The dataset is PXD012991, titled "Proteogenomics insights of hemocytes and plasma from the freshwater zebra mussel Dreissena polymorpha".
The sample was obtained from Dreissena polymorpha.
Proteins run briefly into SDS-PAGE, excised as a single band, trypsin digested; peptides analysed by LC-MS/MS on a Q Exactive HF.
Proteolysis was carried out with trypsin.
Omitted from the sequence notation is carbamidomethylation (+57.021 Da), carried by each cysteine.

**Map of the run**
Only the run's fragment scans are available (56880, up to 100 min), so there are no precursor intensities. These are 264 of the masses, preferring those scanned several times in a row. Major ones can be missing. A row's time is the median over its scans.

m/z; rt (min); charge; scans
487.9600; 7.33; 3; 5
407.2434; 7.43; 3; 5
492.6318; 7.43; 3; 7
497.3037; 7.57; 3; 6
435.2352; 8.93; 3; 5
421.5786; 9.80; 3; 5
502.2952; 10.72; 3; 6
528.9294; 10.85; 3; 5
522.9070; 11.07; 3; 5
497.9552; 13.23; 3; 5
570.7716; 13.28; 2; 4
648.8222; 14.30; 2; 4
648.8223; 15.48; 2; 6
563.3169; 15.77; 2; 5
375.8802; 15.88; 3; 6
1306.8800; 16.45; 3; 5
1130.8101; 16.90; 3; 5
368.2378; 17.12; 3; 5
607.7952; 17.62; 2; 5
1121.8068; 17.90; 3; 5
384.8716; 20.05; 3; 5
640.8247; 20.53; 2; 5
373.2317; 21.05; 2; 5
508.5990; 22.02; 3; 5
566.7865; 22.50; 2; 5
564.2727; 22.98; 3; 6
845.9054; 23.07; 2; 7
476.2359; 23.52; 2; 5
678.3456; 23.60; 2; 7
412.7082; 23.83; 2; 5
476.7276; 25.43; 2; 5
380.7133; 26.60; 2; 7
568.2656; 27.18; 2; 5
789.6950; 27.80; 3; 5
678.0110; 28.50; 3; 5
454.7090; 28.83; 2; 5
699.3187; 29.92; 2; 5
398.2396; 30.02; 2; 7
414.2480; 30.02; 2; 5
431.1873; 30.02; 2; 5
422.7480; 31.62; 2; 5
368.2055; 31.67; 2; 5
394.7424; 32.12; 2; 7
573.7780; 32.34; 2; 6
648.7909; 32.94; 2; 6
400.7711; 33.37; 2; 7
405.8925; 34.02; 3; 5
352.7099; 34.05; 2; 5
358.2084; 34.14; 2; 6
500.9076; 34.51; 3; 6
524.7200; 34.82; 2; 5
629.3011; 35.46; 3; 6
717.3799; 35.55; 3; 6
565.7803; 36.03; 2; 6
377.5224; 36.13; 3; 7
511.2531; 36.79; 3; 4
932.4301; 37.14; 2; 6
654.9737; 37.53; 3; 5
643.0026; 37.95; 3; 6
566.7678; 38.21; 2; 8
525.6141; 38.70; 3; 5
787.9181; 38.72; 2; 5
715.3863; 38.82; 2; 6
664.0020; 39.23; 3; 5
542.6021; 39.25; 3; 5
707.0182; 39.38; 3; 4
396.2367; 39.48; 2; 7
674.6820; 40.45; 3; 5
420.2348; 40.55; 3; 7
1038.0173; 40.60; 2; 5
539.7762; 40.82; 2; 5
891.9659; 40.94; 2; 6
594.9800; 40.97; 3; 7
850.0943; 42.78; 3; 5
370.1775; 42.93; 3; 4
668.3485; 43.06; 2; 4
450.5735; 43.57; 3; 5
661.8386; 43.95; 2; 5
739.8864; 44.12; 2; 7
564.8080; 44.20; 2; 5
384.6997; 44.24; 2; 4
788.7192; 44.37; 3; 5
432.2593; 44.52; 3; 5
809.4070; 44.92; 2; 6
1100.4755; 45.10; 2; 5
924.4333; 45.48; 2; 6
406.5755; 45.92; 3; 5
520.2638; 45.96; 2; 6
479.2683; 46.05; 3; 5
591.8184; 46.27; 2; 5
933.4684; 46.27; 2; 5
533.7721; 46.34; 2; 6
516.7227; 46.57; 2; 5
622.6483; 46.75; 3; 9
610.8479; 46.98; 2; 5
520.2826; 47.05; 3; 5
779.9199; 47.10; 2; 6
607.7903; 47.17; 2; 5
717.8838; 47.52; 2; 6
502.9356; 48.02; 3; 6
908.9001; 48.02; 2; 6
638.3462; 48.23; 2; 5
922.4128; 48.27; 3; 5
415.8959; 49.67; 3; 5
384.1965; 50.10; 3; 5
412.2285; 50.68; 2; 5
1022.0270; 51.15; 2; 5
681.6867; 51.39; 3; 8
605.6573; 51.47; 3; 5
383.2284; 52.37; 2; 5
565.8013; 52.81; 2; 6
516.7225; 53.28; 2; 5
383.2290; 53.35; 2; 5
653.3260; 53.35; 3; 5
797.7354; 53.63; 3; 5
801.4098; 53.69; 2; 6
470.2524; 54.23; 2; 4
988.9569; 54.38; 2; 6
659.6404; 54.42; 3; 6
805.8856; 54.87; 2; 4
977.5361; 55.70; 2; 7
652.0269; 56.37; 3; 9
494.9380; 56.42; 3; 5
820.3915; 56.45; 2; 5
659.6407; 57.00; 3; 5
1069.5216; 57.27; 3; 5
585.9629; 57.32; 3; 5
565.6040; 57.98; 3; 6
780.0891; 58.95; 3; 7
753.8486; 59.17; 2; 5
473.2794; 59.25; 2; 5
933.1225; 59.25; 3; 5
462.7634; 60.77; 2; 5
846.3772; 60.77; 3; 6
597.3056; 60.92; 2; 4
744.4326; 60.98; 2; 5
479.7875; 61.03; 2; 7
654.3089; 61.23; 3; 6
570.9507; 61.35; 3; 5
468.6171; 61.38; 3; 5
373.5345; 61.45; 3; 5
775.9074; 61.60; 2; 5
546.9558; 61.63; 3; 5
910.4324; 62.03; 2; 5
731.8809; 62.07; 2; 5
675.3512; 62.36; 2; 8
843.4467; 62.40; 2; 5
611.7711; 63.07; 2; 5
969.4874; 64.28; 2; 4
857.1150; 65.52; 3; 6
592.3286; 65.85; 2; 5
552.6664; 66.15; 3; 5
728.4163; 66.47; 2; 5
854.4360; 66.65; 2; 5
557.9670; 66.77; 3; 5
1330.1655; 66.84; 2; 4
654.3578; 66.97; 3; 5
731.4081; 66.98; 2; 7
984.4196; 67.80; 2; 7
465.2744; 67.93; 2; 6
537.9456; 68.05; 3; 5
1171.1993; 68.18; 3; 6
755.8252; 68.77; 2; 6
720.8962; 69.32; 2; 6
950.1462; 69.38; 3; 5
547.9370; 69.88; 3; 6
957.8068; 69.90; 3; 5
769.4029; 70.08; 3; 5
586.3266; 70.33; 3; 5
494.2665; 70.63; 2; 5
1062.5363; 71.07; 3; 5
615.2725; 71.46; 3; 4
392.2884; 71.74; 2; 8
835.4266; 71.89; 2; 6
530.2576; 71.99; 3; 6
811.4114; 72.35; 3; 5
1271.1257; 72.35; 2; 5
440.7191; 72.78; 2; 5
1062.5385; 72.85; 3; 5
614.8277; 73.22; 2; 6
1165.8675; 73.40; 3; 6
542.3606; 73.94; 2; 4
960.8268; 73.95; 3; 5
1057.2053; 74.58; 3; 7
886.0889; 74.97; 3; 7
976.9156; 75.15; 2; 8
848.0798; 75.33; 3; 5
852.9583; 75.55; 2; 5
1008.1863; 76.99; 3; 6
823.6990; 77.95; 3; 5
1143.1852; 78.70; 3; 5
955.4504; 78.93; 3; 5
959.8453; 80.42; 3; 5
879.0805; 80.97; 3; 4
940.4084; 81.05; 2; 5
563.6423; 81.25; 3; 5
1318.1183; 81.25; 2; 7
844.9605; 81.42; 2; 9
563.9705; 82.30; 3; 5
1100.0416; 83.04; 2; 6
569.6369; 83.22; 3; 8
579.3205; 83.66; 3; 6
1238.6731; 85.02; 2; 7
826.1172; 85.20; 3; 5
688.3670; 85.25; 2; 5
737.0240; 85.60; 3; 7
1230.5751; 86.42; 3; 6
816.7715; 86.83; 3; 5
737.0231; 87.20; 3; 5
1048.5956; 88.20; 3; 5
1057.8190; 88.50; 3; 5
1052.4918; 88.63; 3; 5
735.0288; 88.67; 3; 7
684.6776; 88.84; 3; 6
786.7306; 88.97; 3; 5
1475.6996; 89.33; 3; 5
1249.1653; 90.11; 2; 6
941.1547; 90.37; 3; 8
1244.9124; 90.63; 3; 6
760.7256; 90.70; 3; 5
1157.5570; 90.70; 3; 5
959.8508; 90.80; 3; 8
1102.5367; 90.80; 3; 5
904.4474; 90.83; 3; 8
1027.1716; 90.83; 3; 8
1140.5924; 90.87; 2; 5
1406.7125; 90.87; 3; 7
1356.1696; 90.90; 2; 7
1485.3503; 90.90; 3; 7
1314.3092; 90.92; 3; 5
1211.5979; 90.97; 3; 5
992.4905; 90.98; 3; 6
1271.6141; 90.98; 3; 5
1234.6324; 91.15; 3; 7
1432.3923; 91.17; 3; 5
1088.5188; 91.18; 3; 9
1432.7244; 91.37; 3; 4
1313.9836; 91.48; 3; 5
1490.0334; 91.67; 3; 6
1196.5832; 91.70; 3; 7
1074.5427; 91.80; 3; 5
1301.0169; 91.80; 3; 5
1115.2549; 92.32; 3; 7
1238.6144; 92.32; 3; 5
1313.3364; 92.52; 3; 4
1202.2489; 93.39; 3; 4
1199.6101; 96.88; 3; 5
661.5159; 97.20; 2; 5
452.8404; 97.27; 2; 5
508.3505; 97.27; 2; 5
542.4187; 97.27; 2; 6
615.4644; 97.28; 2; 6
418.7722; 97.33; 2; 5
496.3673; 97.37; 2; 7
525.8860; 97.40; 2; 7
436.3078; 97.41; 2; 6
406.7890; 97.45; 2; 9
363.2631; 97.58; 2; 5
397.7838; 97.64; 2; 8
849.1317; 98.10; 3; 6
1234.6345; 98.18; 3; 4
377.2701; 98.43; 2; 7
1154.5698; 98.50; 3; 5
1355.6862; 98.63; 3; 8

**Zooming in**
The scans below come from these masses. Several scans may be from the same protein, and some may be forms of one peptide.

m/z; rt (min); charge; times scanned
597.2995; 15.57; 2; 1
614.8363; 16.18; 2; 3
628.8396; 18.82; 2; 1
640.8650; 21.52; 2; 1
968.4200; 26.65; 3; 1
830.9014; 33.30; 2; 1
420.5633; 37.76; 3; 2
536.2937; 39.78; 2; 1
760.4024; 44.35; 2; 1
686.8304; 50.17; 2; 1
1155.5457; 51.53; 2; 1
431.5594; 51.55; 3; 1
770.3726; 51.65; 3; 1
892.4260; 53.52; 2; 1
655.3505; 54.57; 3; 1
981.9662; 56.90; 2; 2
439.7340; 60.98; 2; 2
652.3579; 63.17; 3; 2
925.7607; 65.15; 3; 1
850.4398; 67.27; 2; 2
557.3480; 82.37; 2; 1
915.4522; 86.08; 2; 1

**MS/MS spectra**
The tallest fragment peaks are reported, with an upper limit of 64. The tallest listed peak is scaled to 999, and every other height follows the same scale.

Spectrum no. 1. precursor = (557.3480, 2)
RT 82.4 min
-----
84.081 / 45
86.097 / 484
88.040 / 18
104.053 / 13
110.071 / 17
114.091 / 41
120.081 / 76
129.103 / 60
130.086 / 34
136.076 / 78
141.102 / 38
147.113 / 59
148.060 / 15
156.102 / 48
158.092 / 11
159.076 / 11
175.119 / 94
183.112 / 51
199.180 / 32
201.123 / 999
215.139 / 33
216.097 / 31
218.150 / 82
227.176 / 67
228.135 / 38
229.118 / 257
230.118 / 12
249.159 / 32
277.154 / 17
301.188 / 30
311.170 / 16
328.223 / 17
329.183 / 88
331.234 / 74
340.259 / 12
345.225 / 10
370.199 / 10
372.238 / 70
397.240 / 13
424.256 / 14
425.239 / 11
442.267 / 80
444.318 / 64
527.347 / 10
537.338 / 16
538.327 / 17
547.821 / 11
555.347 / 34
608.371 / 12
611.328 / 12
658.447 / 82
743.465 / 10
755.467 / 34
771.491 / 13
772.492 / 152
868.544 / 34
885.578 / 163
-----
Matches: {"DILNTLLLAK": 0.99}
Identified fragments:
m/z 84.081: imm. K-NH3
m/z 86.097: imm. L/I
m/z 88.040: a1
m/z 129.103: y1-H2O
m/z 130.086: y1-NH3
m/z 147.113: y1
m/z 199.180: int IL-CO
m/z 201.123: a2
m/z 215.139: int TL
m/z 216.097: int NT
m/z 218.150: y2
m/z 227.176: int IL
m/z 228.135: int LN
m/z 229.118: b2
m/z 311.170: int LNT-H2O
m/z 328.223: int TLL
m/z 329.183: int LNT
m/z 331.234: y3
m/z 340.259: int LLL
m/z 442.267: int ILNT
m/z 444.318: y4
m/z 658.447: y6
m/z 755.467: y7-NH3
m/z 772.492: y7
m/z 868.544: y8-NH3
m/z 885.578: y8

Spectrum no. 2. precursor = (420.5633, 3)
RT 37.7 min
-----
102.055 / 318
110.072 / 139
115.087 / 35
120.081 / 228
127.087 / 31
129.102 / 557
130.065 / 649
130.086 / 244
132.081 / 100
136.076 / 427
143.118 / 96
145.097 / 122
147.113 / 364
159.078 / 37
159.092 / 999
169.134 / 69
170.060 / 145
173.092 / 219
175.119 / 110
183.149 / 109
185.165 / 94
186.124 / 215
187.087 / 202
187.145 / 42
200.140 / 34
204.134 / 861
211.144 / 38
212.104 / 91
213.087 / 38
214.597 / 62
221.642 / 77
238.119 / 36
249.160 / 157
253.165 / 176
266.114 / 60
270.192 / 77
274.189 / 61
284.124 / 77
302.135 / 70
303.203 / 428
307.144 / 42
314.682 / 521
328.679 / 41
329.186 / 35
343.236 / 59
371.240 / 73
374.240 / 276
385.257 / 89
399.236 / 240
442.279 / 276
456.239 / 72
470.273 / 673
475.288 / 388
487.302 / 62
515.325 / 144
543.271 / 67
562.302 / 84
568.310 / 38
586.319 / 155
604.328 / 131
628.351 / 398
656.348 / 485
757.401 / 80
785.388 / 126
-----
Matches: unknown

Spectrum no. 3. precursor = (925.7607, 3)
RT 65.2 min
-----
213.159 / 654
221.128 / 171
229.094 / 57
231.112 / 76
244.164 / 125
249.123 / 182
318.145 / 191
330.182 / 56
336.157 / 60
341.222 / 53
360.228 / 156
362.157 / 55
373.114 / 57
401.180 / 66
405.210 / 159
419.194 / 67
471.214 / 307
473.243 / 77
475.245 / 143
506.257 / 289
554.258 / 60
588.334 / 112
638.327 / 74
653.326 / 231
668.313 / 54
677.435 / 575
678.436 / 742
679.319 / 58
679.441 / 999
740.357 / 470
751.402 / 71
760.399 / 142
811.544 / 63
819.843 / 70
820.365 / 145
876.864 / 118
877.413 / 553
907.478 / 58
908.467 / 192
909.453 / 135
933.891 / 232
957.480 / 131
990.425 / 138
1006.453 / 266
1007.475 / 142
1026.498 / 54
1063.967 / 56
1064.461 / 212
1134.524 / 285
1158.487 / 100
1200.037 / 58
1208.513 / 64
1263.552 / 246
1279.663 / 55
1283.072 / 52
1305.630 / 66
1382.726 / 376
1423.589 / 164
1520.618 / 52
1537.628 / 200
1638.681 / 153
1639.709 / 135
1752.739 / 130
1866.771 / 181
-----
Matches: {"IVFTSTFLNNTNCEQEHSFTTER": 0.99}
Identified fragments:
m/z 213.159: b2
m/z 221.128: int FT-CO
m/z 229.094: int NN
m/z 231.112: int FT-H2O
m/z 249.123: int FT
m/z 318.145: int FTS-H2O
m/z 336.157: int FTS
m/z 360.228: b3
m/z 405.210: y3
m/z 506.257: y4
m/z 653.326: y5
m/z 740.357: y6
m/z 819.843: y13 2+
m/z 876.864: y14 2+
m/z 877.413: y7
m/z 933.891: y15 2+
m/z 990.425: y16 2+
m/z 1006.453: y8
m/z 1063.967: y17 2+
m/z 1134.524: y9
m/z 1208.513: y20 2+
m/z 1263.552: y10
m/z 1423.589: y11
m/z 1520.618: y12-NH3
m/z 1537.628: y12
m/z 1638.681: y13
m/z 1752.739: y14
m/z 1866.771: y15

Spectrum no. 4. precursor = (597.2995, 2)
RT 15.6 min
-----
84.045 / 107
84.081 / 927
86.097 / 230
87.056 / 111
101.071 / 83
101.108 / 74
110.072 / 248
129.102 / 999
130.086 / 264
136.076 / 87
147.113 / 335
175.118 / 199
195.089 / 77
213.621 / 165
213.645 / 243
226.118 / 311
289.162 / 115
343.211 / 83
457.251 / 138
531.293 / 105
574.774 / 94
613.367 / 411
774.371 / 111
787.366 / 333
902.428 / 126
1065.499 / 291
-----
Matches: {"KYQQDIENR": 0.99}
Identified fragments:
m/z 84.045: imm. E-H2O
m/z 84.081: imm. K-NH3
m/z 86.097: imm. L/I
m/z 87.056: imm. N
m/z 101.071: imm. Q
m/z 101.108: a1
m/z 136.076: imm. Y
m/z 175.118: y1
m/z 289.162: y2
m/z 531.293: y4
m/z 774.371: y6
m/z 902.428: y7
m/z 1065.499: y8
Likely also present: RVSNTNDSSTNPQIQK, 3+, precursor 596.97. Ions: y1 147.113, b3 343.211, b4 457.251, y5 613.367, b7 787.366

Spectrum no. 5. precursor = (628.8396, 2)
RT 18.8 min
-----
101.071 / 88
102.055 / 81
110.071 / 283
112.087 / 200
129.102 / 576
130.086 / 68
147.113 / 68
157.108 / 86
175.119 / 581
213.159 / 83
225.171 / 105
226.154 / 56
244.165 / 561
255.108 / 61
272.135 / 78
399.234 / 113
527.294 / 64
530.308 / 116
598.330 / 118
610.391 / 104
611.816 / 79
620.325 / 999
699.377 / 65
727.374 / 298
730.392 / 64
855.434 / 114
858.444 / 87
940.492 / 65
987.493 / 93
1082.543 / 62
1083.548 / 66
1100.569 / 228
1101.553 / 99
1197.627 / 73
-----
Matches: {"RIEQAEQINR": 0.99}
Identified fragments:
m/z 101.071: imm. Q
m/z 102.055: imm. E
m/z 112.087: imm. R-NH3
m/z 157.108: y1-H2O
m/z 175.119: y1
m/z 272.135: y2-NH3
m/z 399.234: b3
m/z 527.294: b4
m/z 530.308: y4
m/z 598.330: b5
m/z 620.325: parent-NH3 2+
m/z 699.377: a6
m/z 727.374: b6
m/z 730.392: y6
m/z 855.434: b7
m/z 858.444: y7
m/z 987.493: y8
m/z 1083.548: y9-NH3
m/z 1100.569: y9

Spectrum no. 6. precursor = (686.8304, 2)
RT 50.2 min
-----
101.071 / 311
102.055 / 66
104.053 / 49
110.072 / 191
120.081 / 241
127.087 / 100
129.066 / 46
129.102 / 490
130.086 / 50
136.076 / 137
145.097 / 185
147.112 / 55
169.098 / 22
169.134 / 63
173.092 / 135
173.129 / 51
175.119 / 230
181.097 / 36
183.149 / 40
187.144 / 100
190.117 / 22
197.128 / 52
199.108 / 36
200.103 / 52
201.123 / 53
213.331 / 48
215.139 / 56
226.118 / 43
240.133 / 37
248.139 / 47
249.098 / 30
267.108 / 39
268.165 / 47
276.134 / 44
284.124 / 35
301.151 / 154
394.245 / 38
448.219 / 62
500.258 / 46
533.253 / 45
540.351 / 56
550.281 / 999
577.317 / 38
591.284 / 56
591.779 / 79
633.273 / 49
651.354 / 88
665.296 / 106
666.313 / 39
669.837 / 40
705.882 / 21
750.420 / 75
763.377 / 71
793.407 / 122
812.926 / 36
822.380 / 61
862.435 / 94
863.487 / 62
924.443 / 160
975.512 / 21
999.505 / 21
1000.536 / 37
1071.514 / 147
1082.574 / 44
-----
Matches: {"TAQFMKDPMFR selected as M+1": 0.99}
Identified fragments:
m/z 101.071: imm. Q
m/z 104.053: imm. M
m/z 120.081: imm. F
m/z 145.097: a2
m/z 173.092: b2
m/z 175.119: y1
m/z 200.103: int AQ
m/z 248.139: int QF-CO
m/z 276.134: int QF
m/z 284.124: b3-NH3
m/z 301.151: b3
m/z 448.219: b4
m/z 533.253: y4-NH3
m/z 550.281: y4
m/z 591.284: y9-H2O 2+
m/z 591.779: y9-NH3 2+
m/z 793.407: y6
m/z 822.380: b7
m/z 924.443: y7
m/z 1071.514: y8

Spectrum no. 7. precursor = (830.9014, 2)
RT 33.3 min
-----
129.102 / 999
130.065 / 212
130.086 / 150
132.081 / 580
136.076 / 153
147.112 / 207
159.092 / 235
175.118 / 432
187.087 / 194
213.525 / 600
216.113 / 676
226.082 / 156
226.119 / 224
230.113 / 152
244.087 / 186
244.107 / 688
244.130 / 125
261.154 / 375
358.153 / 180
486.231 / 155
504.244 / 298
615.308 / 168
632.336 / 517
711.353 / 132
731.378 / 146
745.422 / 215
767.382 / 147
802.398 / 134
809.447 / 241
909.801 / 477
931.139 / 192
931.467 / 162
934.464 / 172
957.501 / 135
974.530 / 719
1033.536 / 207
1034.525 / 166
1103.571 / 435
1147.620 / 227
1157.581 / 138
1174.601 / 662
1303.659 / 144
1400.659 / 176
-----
Matches: {"GWNEAETQLKENNK": 0.99}
Identified fragments:
m/z 129.102: y1-H2O
m/z 130.086: y1-NH3
m/z 147.112: y1
m/z 159.092: imm. W
m/z 216.113: a2
m/z 230.113: int TQ
m/z 244.107: b2
m/z 244.130: y2-NH3
m/z 261.154: y2
m/z 358.153: b3
m/z 486.231: y4-H2O
m/z 504.244: y4
m/z 615.308: y5-NH3
m/z 632.336: y5
m/z 745.422: y6
m/z 802.398: y13 2+
m/z 957.501: y8-NH3
m/z 974.530: y8
m/z 1103.571: y9
m/z 1157.581: b10
m/z 1174.601: y10
m/z 1303.659: y11
m/z 1400.659: b12

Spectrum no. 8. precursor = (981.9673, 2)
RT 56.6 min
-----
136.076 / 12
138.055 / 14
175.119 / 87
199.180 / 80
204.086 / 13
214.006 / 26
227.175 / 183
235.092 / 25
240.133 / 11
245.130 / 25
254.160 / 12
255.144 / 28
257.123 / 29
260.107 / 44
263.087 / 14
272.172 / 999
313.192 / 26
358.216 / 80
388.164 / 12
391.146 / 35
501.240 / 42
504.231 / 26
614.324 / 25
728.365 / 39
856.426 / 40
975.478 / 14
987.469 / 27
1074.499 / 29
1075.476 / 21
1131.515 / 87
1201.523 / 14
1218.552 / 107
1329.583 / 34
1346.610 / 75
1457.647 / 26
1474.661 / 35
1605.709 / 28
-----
Matches: {"ILMMQQSGSMQNINDPR": 0.99}
Identified fragments:
m/z 175.119: y1
m/z 199.180: a2
m/z 227.175: b2
m/z 235.092: int MM-CO
m/z 245.130: int LM
m/z 254.160: y2-H2O
m/z 255.144: y2-NH3
m/z 257.123: int QQ
m/z 260.107: int MQ
m/z 263.087: int MM
m/z 272.172: y2
m/z 358.216: b3
m/z 388.164: int MQQ
m/z 391.146: int MMQ
m/z 501.240: y4
m/z 504.231: int LMMQ
m/z 614.324: y5
m/z 728.365: y6
m/z 856.426: y7
m/z 987.469: y8
m/z 1074.499: y9
m/z 1131.515: y10
m/z 1201.523: y11-NH3
m/z 1218.552: y11
m/z 1329.583: y12-NH3
m/z 1346.610: y12
m/z 1457.647: y13-NH3
m/z 1474.661: y13
m/z 1605.709: y14

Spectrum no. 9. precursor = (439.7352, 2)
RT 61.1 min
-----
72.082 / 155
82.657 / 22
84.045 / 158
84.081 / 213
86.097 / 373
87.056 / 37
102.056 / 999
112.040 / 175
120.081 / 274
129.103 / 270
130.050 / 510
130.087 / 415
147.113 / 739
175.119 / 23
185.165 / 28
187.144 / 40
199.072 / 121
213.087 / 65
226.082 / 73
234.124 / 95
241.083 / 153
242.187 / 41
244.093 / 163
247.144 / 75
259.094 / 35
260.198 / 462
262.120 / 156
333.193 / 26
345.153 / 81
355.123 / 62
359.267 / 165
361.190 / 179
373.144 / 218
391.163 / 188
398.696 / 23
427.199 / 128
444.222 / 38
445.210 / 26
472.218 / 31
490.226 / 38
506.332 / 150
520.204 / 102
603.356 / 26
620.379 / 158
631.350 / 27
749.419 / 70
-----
Matches: {"EENFVLK": 0.99}
Identified fragments:
m/z 72.082: imm. V
m/z 84.045: imm. E-H2O
m/z 84.081: imm. K-NH3
m/z 86.097: imm. L/I
m/z 87.056: imm. N
m/z 102.056: a1
m/z 120.081: imm. F
m/z 129.103: y1-H2O
m/z 130.087: y1-NH3
m/z 147.113: y1
m/z 226.082: int EN-H2O
m/z 234.124: int NF-CO
m/z 241.083: b2-H2O
m/z 242.187: y2-H2O
m/z 244.093: int EN
m/z 247.144: int FV
m/z 259.094: b2
m/z 260.198: y2
m/z 262.120: int NF
m/z 355.123: b3-H2O
m/z 359.267: y3
m/z 361.190: int NFV
m/z 391.163: int ENF
m/z 506.332: y4
m/z 520.204: b4
m/z 603.356: y5-NH3
m/z 620.379: y5
m/z 749.419: y6

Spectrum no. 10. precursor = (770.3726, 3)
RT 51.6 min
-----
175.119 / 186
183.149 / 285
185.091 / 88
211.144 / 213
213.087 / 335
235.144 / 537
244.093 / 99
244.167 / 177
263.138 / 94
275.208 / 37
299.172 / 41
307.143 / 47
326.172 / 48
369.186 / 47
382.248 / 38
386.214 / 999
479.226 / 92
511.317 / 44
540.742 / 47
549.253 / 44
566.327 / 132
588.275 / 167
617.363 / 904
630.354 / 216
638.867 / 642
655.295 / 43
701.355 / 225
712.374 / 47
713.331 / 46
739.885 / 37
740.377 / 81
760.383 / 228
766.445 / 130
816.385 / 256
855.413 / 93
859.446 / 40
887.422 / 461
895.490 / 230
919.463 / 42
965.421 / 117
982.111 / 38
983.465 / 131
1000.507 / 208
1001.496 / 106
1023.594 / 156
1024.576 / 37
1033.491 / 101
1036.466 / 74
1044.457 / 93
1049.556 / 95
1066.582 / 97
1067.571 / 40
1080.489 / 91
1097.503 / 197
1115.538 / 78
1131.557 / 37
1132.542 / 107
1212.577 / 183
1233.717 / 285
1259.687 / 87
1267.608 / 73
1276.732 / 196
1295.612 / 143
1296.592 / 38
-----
Matches: {"LAGHM[+15.9949]LTDQNPDIADLSDPNR": 0.90}
Identified fragments:
m/z 175.119: y1
m/z 326.172: int PDI
m/z 369.186: y3-NH3
m/z 386.214: y3
m/z 540.742: b10-NH3 2+
m/z 549.253: b10 2+
m/z 588.275: y5
m/z 655.295: b12 2+
m/z 701.355: y6
m/z 740.377: b7
m/z 816.385: y7
m/z 855.413: b8
m/z 887.422: y8
m/z 919.463: b9-CH4SO
m/z 983.465: b9
m/z 1000.507: y9
m/z 1080.489: b10-NH3
m/z 1097.503: b10
m/z 1115.538: y10
m/z 1212.577: y11

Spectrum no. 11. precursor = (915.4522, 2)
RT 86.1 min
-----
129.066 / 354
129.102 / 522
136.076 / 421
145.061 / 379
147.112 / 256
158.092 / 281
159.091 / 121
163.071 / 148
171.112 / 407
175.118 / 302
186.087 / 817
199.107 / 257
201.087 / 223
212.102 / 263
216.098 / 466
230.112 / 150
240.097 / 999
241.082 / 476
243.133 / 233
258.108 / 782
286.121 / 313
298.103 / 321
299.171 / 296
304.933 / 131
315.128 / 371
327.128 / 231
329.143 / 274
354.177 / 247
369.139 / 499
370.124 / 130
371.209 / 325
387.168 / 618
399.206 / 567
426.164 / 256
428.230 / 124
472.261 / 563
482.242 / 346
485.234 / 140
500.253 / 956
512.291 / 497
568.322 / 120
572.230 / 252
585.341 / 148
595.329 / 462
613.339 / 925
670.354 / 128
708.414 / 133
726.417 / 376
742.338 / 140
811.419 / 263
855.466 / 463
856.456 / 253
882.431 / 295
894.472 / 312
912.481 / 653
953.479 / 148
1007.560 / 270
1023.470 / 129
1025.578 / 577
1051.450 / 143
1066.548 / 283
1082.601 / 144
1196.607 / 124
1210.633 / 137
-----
Matches: {"TPMGIILEGLGQEQEAGS": 0.99}
Identified fragments:
m/z 145.061: y2-H2O
m/z 163.071: y2
m/z 171.112: a2
m/z 199.107: b2
m/z 216.098: y3-H2O
m/z 240.097: int EAG-H2O
m/z 258.108: int EAG
m/z 286.121: int PMG
m/z 299.171: int LGQ
m/z 315.128: int GQE
m/z 329.143: int QEA
m/z 387.168: b4
m/z 399.206: int PMGI
m/z 472.261: a5
m/z 482.242: b5-H2O
m/z 500.253: b5
m/z 512.291: int PMGII
m/z 585.341: a6
m/z 595.329: b6-H2O
m/z 613.339: b6
m/z 708.414: b7-H2O
m/z 726.417: b7
m/z 855.466: b8
m/z 894.472: b9-H2O
m/z 912.481: b9
m/z 1007.560: b10-H2O
m/z 1025.578: b10
m/z 1082.601: b11
m/z 1210.633: b12

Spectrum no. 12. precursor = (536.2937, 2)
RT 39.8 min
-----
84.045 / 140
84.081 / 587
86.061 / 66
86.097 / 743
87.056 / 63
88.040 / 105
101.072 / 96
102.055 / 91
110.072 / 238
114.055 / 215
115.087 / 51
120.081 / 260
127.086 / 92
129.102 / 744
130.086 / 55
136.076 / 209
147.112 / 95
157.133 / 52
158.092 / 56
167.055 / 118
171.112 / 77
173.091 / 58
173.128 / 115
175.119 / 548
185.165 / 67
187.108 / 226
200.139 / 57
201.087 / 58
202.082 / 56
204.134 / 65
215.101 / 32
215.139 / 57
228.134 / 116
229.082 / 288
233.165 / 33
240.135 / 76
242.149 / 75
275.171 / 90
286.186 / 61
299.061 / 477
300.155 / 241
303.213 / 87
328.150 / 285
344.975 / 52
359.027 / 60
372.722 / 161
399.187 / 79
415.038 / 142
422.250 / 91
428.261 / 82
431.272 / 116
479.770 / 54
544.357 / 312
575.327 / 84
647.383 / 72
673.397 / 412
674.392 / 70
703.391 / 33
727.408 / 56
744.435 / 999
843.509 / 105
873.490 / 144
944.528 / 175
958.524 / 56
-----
Matches: {"[+42.0106]-ADVAELQKR": 0.99}
Identified fragments:
m/z 84.045: imm. E-H2O
m/z 84.081: imm. K-NH3
m/z 86.061: a1
m/z 86.097: imm. L/I
m/z 88.040: imm. D
m/z 101.072: imm. Q
m/z 102.055: imm. E
m/z 114.055: b1
m/z 158.092: y1-NH3
m/z 171.112: int VA
m/z 175.119: y1
m/z 187.108: int DV-CO
m/z 201.087: a2
m/z 215.101: int DV
m/z 229.082: b2
m/z 242.149: int LQ
m/z 286.186: y2-NH3
m/z 300.155: a3
m/z 303.213: y2
m/z 328.150: b3
m/z 372.722: y6 2+
m/z 399.187: b4
m/z 431.272: y3
m/z 479.770: y8 2+
m/z 544.357: y4
m/z 673.397: y5
m/z 727.408: y6-NH3
m/z 744.435: y6
m/z 843.509: y7
m/z 958.524: y8

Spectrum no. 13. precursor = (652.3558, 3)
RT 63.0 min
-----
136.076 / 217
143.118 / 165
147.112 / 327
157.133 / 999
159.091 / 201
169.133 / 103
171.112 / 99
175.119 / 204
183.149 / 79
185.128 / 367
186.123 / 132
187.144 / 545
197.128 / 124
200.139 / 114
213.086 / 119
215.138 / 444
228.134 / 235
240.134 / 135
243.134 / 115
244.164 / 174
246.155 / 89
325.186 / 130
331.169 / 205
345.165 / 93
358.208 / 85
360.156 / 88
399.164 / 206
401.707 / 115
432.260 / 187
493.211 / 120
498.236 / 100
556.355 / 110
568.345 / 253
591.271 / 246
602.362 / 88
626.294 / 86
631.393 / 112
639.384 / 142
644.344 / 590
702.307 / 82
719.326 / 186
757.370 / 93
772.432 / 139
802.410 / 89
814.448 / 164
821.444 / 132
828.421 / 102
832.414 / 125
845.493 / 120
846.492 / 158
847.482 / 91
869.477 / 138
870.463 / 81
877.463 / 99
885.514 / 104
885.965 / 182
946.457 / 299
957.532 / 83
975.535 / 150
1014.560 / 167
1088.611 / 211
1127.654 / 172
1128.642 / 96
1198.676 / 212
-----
Matches: {"ALEDAEKAIELKPDWVK": 0.99}
Identified fragments:
m/z 147.112: y1
m/z 157.133: a2
m/z 159.091: imm. W
m/z 185.128: b2
m/z 399.164: int PDW
m/z 432.260: y3
m/z 498.236: int PDWV
m/z 644.344: y5
m/z 757.370: b7
m/z 772.432: y6
m/z 821.444: y14 2+
m/z 885.514: y7
m/z 885.965: y15 2+
m/z 1014.560: y8
m/z 1127.654: y9
m/z 1198.676: y10

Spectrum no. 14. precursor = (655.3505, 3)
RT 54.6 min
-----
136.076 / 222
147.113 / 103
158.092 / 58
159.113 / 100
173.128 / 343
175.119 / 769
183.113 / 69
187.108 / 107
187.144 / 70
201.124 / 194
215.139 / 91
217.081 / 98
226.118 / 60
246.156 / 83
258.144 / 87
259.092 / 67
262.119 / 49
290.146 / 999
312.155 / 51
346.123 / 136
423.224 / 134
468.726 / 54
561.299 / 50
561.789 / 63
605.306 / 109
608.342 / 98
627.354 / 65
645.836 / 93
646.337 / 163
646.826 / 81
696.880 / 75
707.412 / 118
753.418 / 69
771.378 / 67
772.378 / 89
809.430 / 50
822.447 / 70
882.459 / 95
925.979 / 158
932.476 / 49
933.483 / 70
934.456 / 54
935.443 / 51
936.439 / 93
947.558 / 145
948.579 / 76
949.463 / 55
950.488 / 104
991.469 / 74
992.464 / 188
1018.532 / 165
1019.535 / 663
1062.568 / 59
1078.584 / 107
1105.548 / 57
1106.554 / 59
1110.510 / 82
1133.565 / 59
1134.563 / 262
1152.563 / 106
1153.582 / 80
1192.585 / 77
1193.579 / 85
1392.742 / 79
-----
Matches: {"LSEEINSLKQDVGKFEK": 0.99}
Identified fragments:
m/z 147.113: y1
m/z 173.128: a2
m/z 183.113: b2-H2O
m/z 201.124: b2
m/z 258.144: y2-H2O
m/z 312.155: b3-H2O
m/z 346.123: int SEE
m/z 423.224: y3
m/z 608.342: y5
m/z 696.880: y12 2+
m/z 707.412: y6
m/z 753.418: y13 2+
m/z 809.430: y14-NH3 2+
m/z 822.447: y7
m/z 882.459: y15 2+
m/z 925.979: y16 2+
m/z 932.476: y8-H2O
m/z 933.483: y8-NH3
m/z 950.488: y8
m/z 1078.584: y9
m/z 1392.742: y12

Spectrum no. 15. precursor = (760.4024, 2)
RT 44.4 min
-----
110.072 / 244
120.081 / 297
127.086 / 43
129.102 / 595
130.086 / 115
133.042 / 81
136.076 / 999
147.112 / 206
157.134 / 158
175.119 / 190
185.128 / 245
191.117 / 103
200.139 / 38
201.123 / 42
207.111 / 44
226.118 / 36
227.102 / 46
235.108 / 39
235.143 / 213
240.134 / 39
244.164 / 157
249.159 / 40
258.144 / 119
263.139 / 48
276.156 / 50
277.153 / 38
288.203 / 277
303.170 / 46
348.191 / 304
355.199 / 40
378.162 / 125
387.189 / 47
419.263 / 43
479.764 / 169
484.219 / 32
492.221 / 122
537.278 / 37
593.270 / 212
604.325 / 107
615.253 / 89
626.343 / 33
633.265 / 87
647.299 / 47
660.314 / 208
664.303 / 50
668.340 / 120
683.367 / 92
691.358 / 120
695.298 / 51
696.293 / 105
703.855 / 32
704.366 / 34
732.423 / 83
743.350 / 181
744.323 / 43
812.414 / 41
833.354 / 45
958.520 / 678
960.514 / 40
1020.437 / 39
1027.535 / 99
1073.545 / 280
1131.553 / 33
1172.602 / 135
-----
Matches: {"LAYVDPEKSLQEK": 0.99}
Identified fragments:
m/z 129.102: y1-H2O
m/z 130.086: y1-NH3
m/z 136.076: imm. Y
m/z 147.112: y1
m/z 157.134: a2
m/z 185.128: b2
m/z 201.123: int SL
m/z 207.111: int AY-CO
m/z 227.102: int PE
m/z 235.108: int AY
m/z 235.143: int YV-CO
m/z 258.144: y2-H2O
m/z 263.139: int YV
m/z 276.156: y2
m/z 348.191: b3
m/z 355.199: int PEK
m/z 378.162: int YVD
m/z 387.189: y3-NH3
m/z 479.764: y8 2+
m/z 537.278: y9 2+
m/z 604.325: y5
m/z 668.340: y11 2+
m/z 683.367: int PEKSLQ
m/z 703.855: y12 2+
m/z 732.423: y6
m/z 958.520: y8
m/z 1073.545: y9
m/z 1172.602: y10

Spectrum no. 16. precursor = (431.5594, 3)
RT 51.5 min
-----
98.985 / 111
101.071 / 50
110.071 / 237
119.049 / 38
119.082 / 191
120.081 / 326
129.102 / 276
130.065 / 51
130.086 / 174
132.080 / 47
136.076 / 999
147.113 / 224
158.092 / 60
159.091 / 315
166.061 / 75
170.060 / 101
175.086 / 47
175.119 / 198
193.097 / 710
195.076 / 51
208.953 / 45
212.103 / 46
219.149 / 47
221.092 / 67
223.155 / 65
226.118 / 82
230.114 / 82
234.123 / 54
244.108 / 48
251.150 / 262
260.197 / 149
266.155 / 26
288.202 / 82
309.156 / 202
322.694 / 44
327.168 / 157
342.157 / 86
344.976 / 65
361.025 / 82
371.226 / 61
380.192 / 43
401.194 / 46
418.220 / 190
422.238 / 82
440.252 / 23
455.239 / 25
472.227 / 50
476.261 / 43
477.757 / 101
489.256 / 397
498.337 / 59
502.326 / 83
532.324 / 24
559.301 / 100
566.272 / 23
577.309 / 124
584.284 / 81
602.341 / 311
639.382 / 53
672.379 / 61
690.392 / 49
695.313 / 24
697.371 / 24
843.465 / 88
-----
Matches: {"GYTQGFHLELK": 0.99}
Identified fragments:
m/z 101.071: imm. Q
m/z 110.071: imm. H
m/z 120.081: imm. F
m/z 129.102: y1-H2O
m/z 130.086: y1-NH3
m/z 136.076: imm. Y
m/z 147.113: y1
m/z 193.097: a2
m/z 212.103: int TQ-H2O
m/z 221.092: b2
m/z 230.114: int TQ
m/z 260.197: y2
m/z 342.157: int GFH
m/z 371.226: y3-H2O
m/z 380.192: int HLE
m/z 422.238: y7 2+
m/z 455.239: int GFHL
m/z 477.757: y8-NH3 2+
m/z 502.326: y4
m/z 639.382: y5
m/z 843.465: y7
Likely also present: IHPQTIIAGWR, 3+, precursor 431.25. Ions: y1 175.119, b2 251.150, y3 418.220, b4 476.261, y4 489.256, b5 577.309, y5 602.341, b6 690.392

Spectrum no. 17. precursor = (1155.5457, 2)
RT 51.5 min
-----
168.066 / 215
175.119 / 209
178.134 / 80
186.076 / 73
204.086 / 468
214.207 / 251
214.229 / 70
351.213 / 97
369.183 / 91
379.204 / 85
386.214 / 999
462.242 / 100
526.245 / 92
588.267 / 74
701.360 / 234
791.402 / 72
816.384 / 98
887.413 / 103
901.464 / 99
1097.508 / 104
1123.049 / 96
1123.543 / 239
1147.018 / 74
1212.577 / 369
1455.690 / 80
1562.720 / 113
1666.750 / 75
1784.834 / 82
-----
Matches: {"LAGHM[+15.9949]LTDQNPDIADLSDPNR selected as M+1": 0.80, "LAGHM[+15.9949]LTDQN[+0.9840]PDIADLSDPNR": 0.05}
Identified fragments for the leading candidate:
m/z 175.119: y1
m/z 351.213: a4
m/z 369.183: y3-NH3
m/z 379.204: b4
m/z 386.214: y3
m/z 462.242: b5-CH4SO
m/z 526.245: b5
m/z 588.267: y5
m/z 701.360: y6
m/z 791.402: b8-CH4SO
m/z 816.384: y7
m/z 887.413: y8
m/z 1097.508: b10
m/z 1123.049: parent-CH4SO 2+
m/z 1123.543: parent-CH4SO 2+ 13C
m/z 1212.577: y11

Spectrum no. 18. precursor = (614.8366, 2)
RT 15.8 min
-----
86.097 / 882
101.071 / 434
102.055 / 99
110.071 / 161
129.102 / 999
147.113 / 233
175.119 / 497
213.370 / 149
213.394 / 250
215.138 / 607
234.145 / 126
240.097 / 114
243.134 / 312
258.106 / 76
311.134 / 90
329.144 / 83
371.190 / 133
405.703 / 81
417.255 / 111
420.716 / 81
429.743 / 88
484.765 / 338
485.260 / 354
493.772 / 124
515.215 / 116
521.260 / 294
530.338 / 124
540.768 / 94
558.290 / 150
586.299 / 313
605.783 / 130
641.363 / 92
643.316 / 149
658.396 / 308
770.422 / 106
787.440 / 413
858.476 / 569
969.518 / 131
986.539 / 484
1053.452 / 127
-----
Matches: {"IEQAEQINRK": 0.99}
Identified fragments:
m/z 86.097: imm. L/I
m/z 101.071: imm. Q
m/z 102.055: imm. E
m/z 129.102: y1-H2O
m/z 147.113: y1
m/z 215.138: a2
m/z 240.097: int EQ-H2O
m/z 243.134: b2
m/z 258.106: int EQ
m/z 311.134: int EQA-H2O
m/z 329.144: int EQA
m/z 371.190: b3
m/z 417.255: y3
m/z 429.743: y7 2+
m/z 484.765: y8-H2O 2+
m/z 485.260: y8-NH3 2+
m/z 493.772: y8 2+
m/z 530.338: y4
m/z 558.290: y9 2+
m/z 641.363: y5-NH3
m/z 658.396: y5
m/z 770.422: y6-NH3
m/z 787.440: y6
m/z 858.476: y7
m/z 969.518: y8-NH3
m/z 986.539: y8

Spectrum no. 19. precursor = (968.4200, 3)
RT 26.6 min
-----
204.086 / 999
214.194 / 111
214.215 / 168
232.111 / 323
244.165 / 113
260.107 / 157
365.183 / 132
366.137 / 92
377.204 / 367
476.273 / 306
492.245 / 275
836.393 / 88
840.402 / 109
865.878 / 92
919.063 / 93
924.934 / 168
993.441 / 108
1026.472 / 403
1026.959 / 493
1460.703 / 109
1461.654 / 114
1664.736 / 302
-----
Matches: none found

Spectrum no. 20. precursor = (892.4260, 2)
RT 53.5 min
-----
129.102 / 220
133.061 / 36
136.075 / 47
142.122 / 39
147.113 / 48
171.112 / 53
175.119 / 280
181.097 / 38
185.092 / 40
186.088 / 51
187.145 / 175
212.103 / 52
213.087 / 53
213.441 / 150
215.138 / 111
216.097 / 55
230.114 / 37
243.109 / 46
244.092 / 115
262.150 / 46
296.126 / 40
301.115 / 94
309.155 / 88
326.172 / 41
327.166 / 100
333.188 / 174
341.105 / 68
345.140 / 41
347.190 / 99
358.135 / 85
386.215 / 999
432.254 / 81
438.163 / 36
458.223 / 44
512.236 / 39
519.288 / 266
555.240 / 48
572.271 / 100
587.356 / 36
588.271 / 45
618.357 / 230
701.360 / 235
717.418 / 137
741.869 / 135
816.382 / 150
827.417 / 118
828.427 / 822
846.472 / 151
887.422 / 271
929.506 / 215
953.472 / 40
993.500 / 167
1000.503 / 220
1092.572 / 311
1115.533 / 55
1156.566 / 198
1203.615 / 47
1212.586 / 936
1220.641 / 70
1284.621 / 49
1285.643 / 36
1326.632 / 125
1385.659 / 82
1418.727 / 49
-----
Relative to scan 10, this peptide measures about 525.26 Da lighter. Recurring here: that scan's y3, y5, y6, y7, y8, y9, y10 and y11.
Matches: {"LTDQNPDIADLSDPNR": 0.99}
Identified fragments:
m/z 175.119: y1
m/z 185.092: int PD-CO
m/z 187.145: a2
m/z 212.103: int NP
m/z 213.087: int PD
m/z 215.138: b2
m/z 216.097: int DQ-CO
m/z 243.109: int QN
m/z 244.092: int DQ
m/z 326.172: int PDI
m/z 345.140: int TDQ
m/z 358.135: int DQN
m/z 386.215: y3
m/z 458.223: b4
m/z 512.236: int PDIAD
m/z 555.240: b5-NH3
m/z 572.271: b5
m/z 588.271: y5
m/z 701.360: y6
m/z 816.382: y7
m/z 887.422: y8
m/z 1000.503: y9
m/z 1115.533: y10
m/z 1212.586: y11
m/z 1326.632: y12
Likely also present: ANDPTQYM[+15.9949]EVVSVASR, 2+, precursor 891.92. Ions: b2 186.088, y2 262.150, b3 301.115, y3 333.188, y4 432.254, y5 519.288, y6 618.357, y8 846.472, y9 993.500, y10 1156.566, y11 1284.621

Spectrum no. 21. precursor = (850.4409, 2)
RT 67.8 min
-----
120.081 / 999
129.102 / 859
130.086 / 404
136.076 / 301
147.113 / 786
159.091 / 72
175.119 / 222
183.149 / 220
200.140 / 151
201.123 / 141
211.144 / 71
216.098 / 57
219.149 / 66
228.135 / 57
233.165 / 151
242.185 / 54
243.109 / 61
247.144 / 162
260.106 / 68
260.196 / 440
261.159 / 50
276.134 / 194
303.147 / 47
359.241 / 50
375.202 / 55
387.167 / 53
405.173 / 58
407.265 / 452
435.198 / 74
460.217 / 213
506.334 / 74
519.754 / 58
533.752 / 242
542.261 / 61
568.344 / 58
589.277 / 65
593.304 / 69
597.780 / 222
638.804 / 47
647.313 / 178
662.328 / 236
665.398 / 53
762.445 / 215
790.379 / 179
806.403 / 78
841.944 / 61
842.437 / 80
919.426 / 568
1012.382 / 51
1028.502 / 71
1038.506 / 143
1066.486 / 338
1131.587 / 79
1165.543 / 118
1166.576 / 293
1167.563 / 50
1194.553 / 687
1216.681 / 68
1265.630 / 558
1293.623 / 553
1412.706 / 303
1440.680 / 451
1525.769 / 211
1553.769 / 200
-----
Matches: {"YRDVQQEFQVFLK": 0.99}
Identified fragments:
m/z 120.081: imm. F
m/z 129.102: y1-H2O
m/z 130.086: y1-NH3
m/z 136.076: imm. Y
m/z 147.113: y1
m/z 200.140: int VQ-CO
m/z 219.149: int VF-CO
m/z 228.135: int VQ
m/z 233.165: int FL-CO
m/z 242.185: y2-H2O
m/z 247.144: int VF
m/z 260.196: y2
m/z 261.159: int FL
m/z 276.134: int FQ
m/z 303.147: b2-NH3
m/z 375.202: int FQV
m/z 407.265: y3
m/z 435.198: b3
m/z 460.217: b7 2+
m/z 506.334: y4
m/z 533.752: b8 2+
m/z 597.780: b9 2+
m/z 638.804: b10-NH3 2+
m/z 647.313: b10 2+
m/z 662.328: b5
m/z 790.379: b6
m/z 919.426: b7
m/z 1066.486: b8
m/z 1194.553: b9
m/z 1265.630: a10
m/z 1293.623: b10
m/z 1440.680: b11
m/z 1525.769: a12
m/z 1553.769: b12

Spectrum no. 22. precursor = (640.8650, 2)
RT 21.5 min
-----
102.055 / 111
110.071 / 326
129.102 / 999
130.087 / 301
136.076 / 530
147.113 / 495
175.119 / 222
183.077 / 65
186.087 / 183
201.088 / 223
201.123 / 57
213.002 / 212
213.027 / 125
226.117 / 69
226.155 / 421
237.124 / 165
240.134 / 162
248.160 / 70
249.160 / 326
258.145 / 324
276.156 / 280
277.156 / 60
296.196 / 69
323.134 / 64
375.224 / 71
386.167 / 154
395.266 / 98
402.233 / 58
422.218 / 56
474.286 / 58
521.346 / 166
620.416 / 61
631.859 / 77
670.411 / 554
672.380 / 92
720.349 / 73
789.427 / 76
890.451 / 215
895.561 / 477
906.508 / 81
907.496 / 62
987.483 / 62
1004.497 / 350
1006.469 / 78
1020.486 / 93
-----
Matches: {"EAANPKPVVVEK": 0.99}
Identified fragments:
m/z 102.055: a1
m/z 129.102: y1-H2O
m/z 130.087: y1-NH3
m/z 147.113: y1
m/z 183.077: b2-H2O
m/z 201.088: b2
m/z 258.145: y2-H2O
m/z 276.156: y2
m/z 296.196: int PVV
m/z 375.224: y3
m/z 386.167: b4
m/z 395.266: int PVVV
m/z 521.346: int PKPVV
m/z 620.416: int PKPVVV
m/z 631.859: parent-H2O 2+
m/z 670.411: y6
m/z 789.427: b8-H2O
m/z 895.561: y8
m/z 906.508: b9
Likely also present: LYNSMNRPGTK, 2+, precursor 640.83. Ions: y2 248.160, b2 277.156, y4 402.233, y6 672.380, y8 890.451, y9 1004.497

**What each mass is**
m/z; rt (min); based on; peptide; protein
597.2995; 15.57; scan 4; KYQQDIENR; Mitochondria-eating protein (A0A9D4HCR6)
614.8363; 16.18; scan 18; IEQAEQINRK; Mitochondria-eating protein (A0A9D4HCR6)
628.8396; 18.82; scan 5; RIEQAEQINR; Mitochondria-eating protein (A0A9D4HCR6)
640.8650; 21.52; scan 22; EAANPKPVVVEK; Ubiquitin-like modifier-activating enzyme 5 (A0A9D4DKB6)
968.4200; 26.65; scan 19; not assigned; -
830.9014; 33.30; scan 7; GWNEAETQLKENNK; Mitochondria-eating protein (A0A9D4HCR6)
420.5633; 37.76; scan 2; not assigned; -
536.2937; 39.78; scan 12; [+42.0106]-ADVAELQKR; Ubiquitin-like modifier-activating enzyme 5 (A0A9D4DKB6)
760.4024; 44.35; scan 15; LAYVDPEKSLQEK; STI1/HOP DP domain-containing protein (A0A9D4QVU0)
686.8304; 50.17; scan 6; TAQFMKDPMFR selected as M+1; STI1/HOP DP domain-containing protein (A0A9D4QVU0)
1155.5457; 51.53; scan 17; LAGHM[+15.9949]LTDQNPDIADLSDPNR selected as M+1 (uncertain); Mitochondria-eating protein (A0A9D4HCR6)
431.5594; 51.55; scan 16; GYTQGFHLELK; Uncharacterized protein (A0A9D4RSC7)
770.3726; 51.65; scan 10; LAGHM[+15.9949]LTDQNPDIADLSDPNR; Mitochondria-eating protein (A0A9D4HCR6)
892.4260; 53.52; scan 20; LTDQNPDIADLSDPNR; Mitochondria-eating protein (A0A9D4HCR6)
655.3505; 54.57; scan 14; LSEEINSLKQDVGKFEK; Mitochondria-eating protein (A0A9D4HCR6)
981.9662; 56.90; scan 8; ILMMQQSGSMQNINDPR; STI1/HOP DP domain-containing protein (A0A9D4QVU0)
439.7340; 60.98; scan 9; EENFVLK; Mitochondria-eating protein (A0A9D4HCR6)
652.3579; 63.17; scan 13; ALEDAEKAIELKPDWVK; STI1/HOP DP domain-containing protein (A0A9D4QVU0)
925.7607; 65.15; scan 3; IVFTSTFLNNTNCEQEHSFTTER; Uncharacterized protein (A0A9D4RSC7)
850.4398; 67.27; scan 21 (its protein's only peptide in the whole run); YRDVQQEFQVFLK; Uncharacterized protein (A0A9D4N5X2) (rests on one peptide)
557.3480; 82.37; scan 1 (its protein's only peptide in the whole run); DILNTLLLAK; Mab-21-like HhH/H2TH-like domain-containing protein (A0A9D4J3L9) (rests on one peptide)
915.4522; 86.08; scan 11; TPMGIILEGLGQEQEAGS; PRA1 family protein (A0A9D4GLI1)

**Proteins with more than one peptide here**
- Scans 3 and 16: 2 peptides of Uncharacterized protein (DPMN_000798, A0A9D4RSC7). These scans cover residues 66-88 and 101-111 of its 249 residues.
- Scans 4, 5, 7, 9, 10, 14, 17, 18 and 20: 8 peptides of Mitochondria-eating protein (DPMN_104258, A0A9D4HCR6). These scans cover residues 14-20, 22-63, 88-96 and 124-144 of its 354 residues.
- Scans 6, 8, 13 and 15: 4 peptides of STI1/HOP DP domain-containing protein (DPMN_087679, A0A9D4QVU0). These scans cover residues 55-71, 140-150, 153-169 and 366-378 of its 399 residues.
- Scans 12 and 22: 2 peptides of Ubiquitin-like modifier-activating enzyme 5 (DPMN_185405, A0A9D4DKB6). These scans cover residues 2-10 and 312-323 of its 398 residues.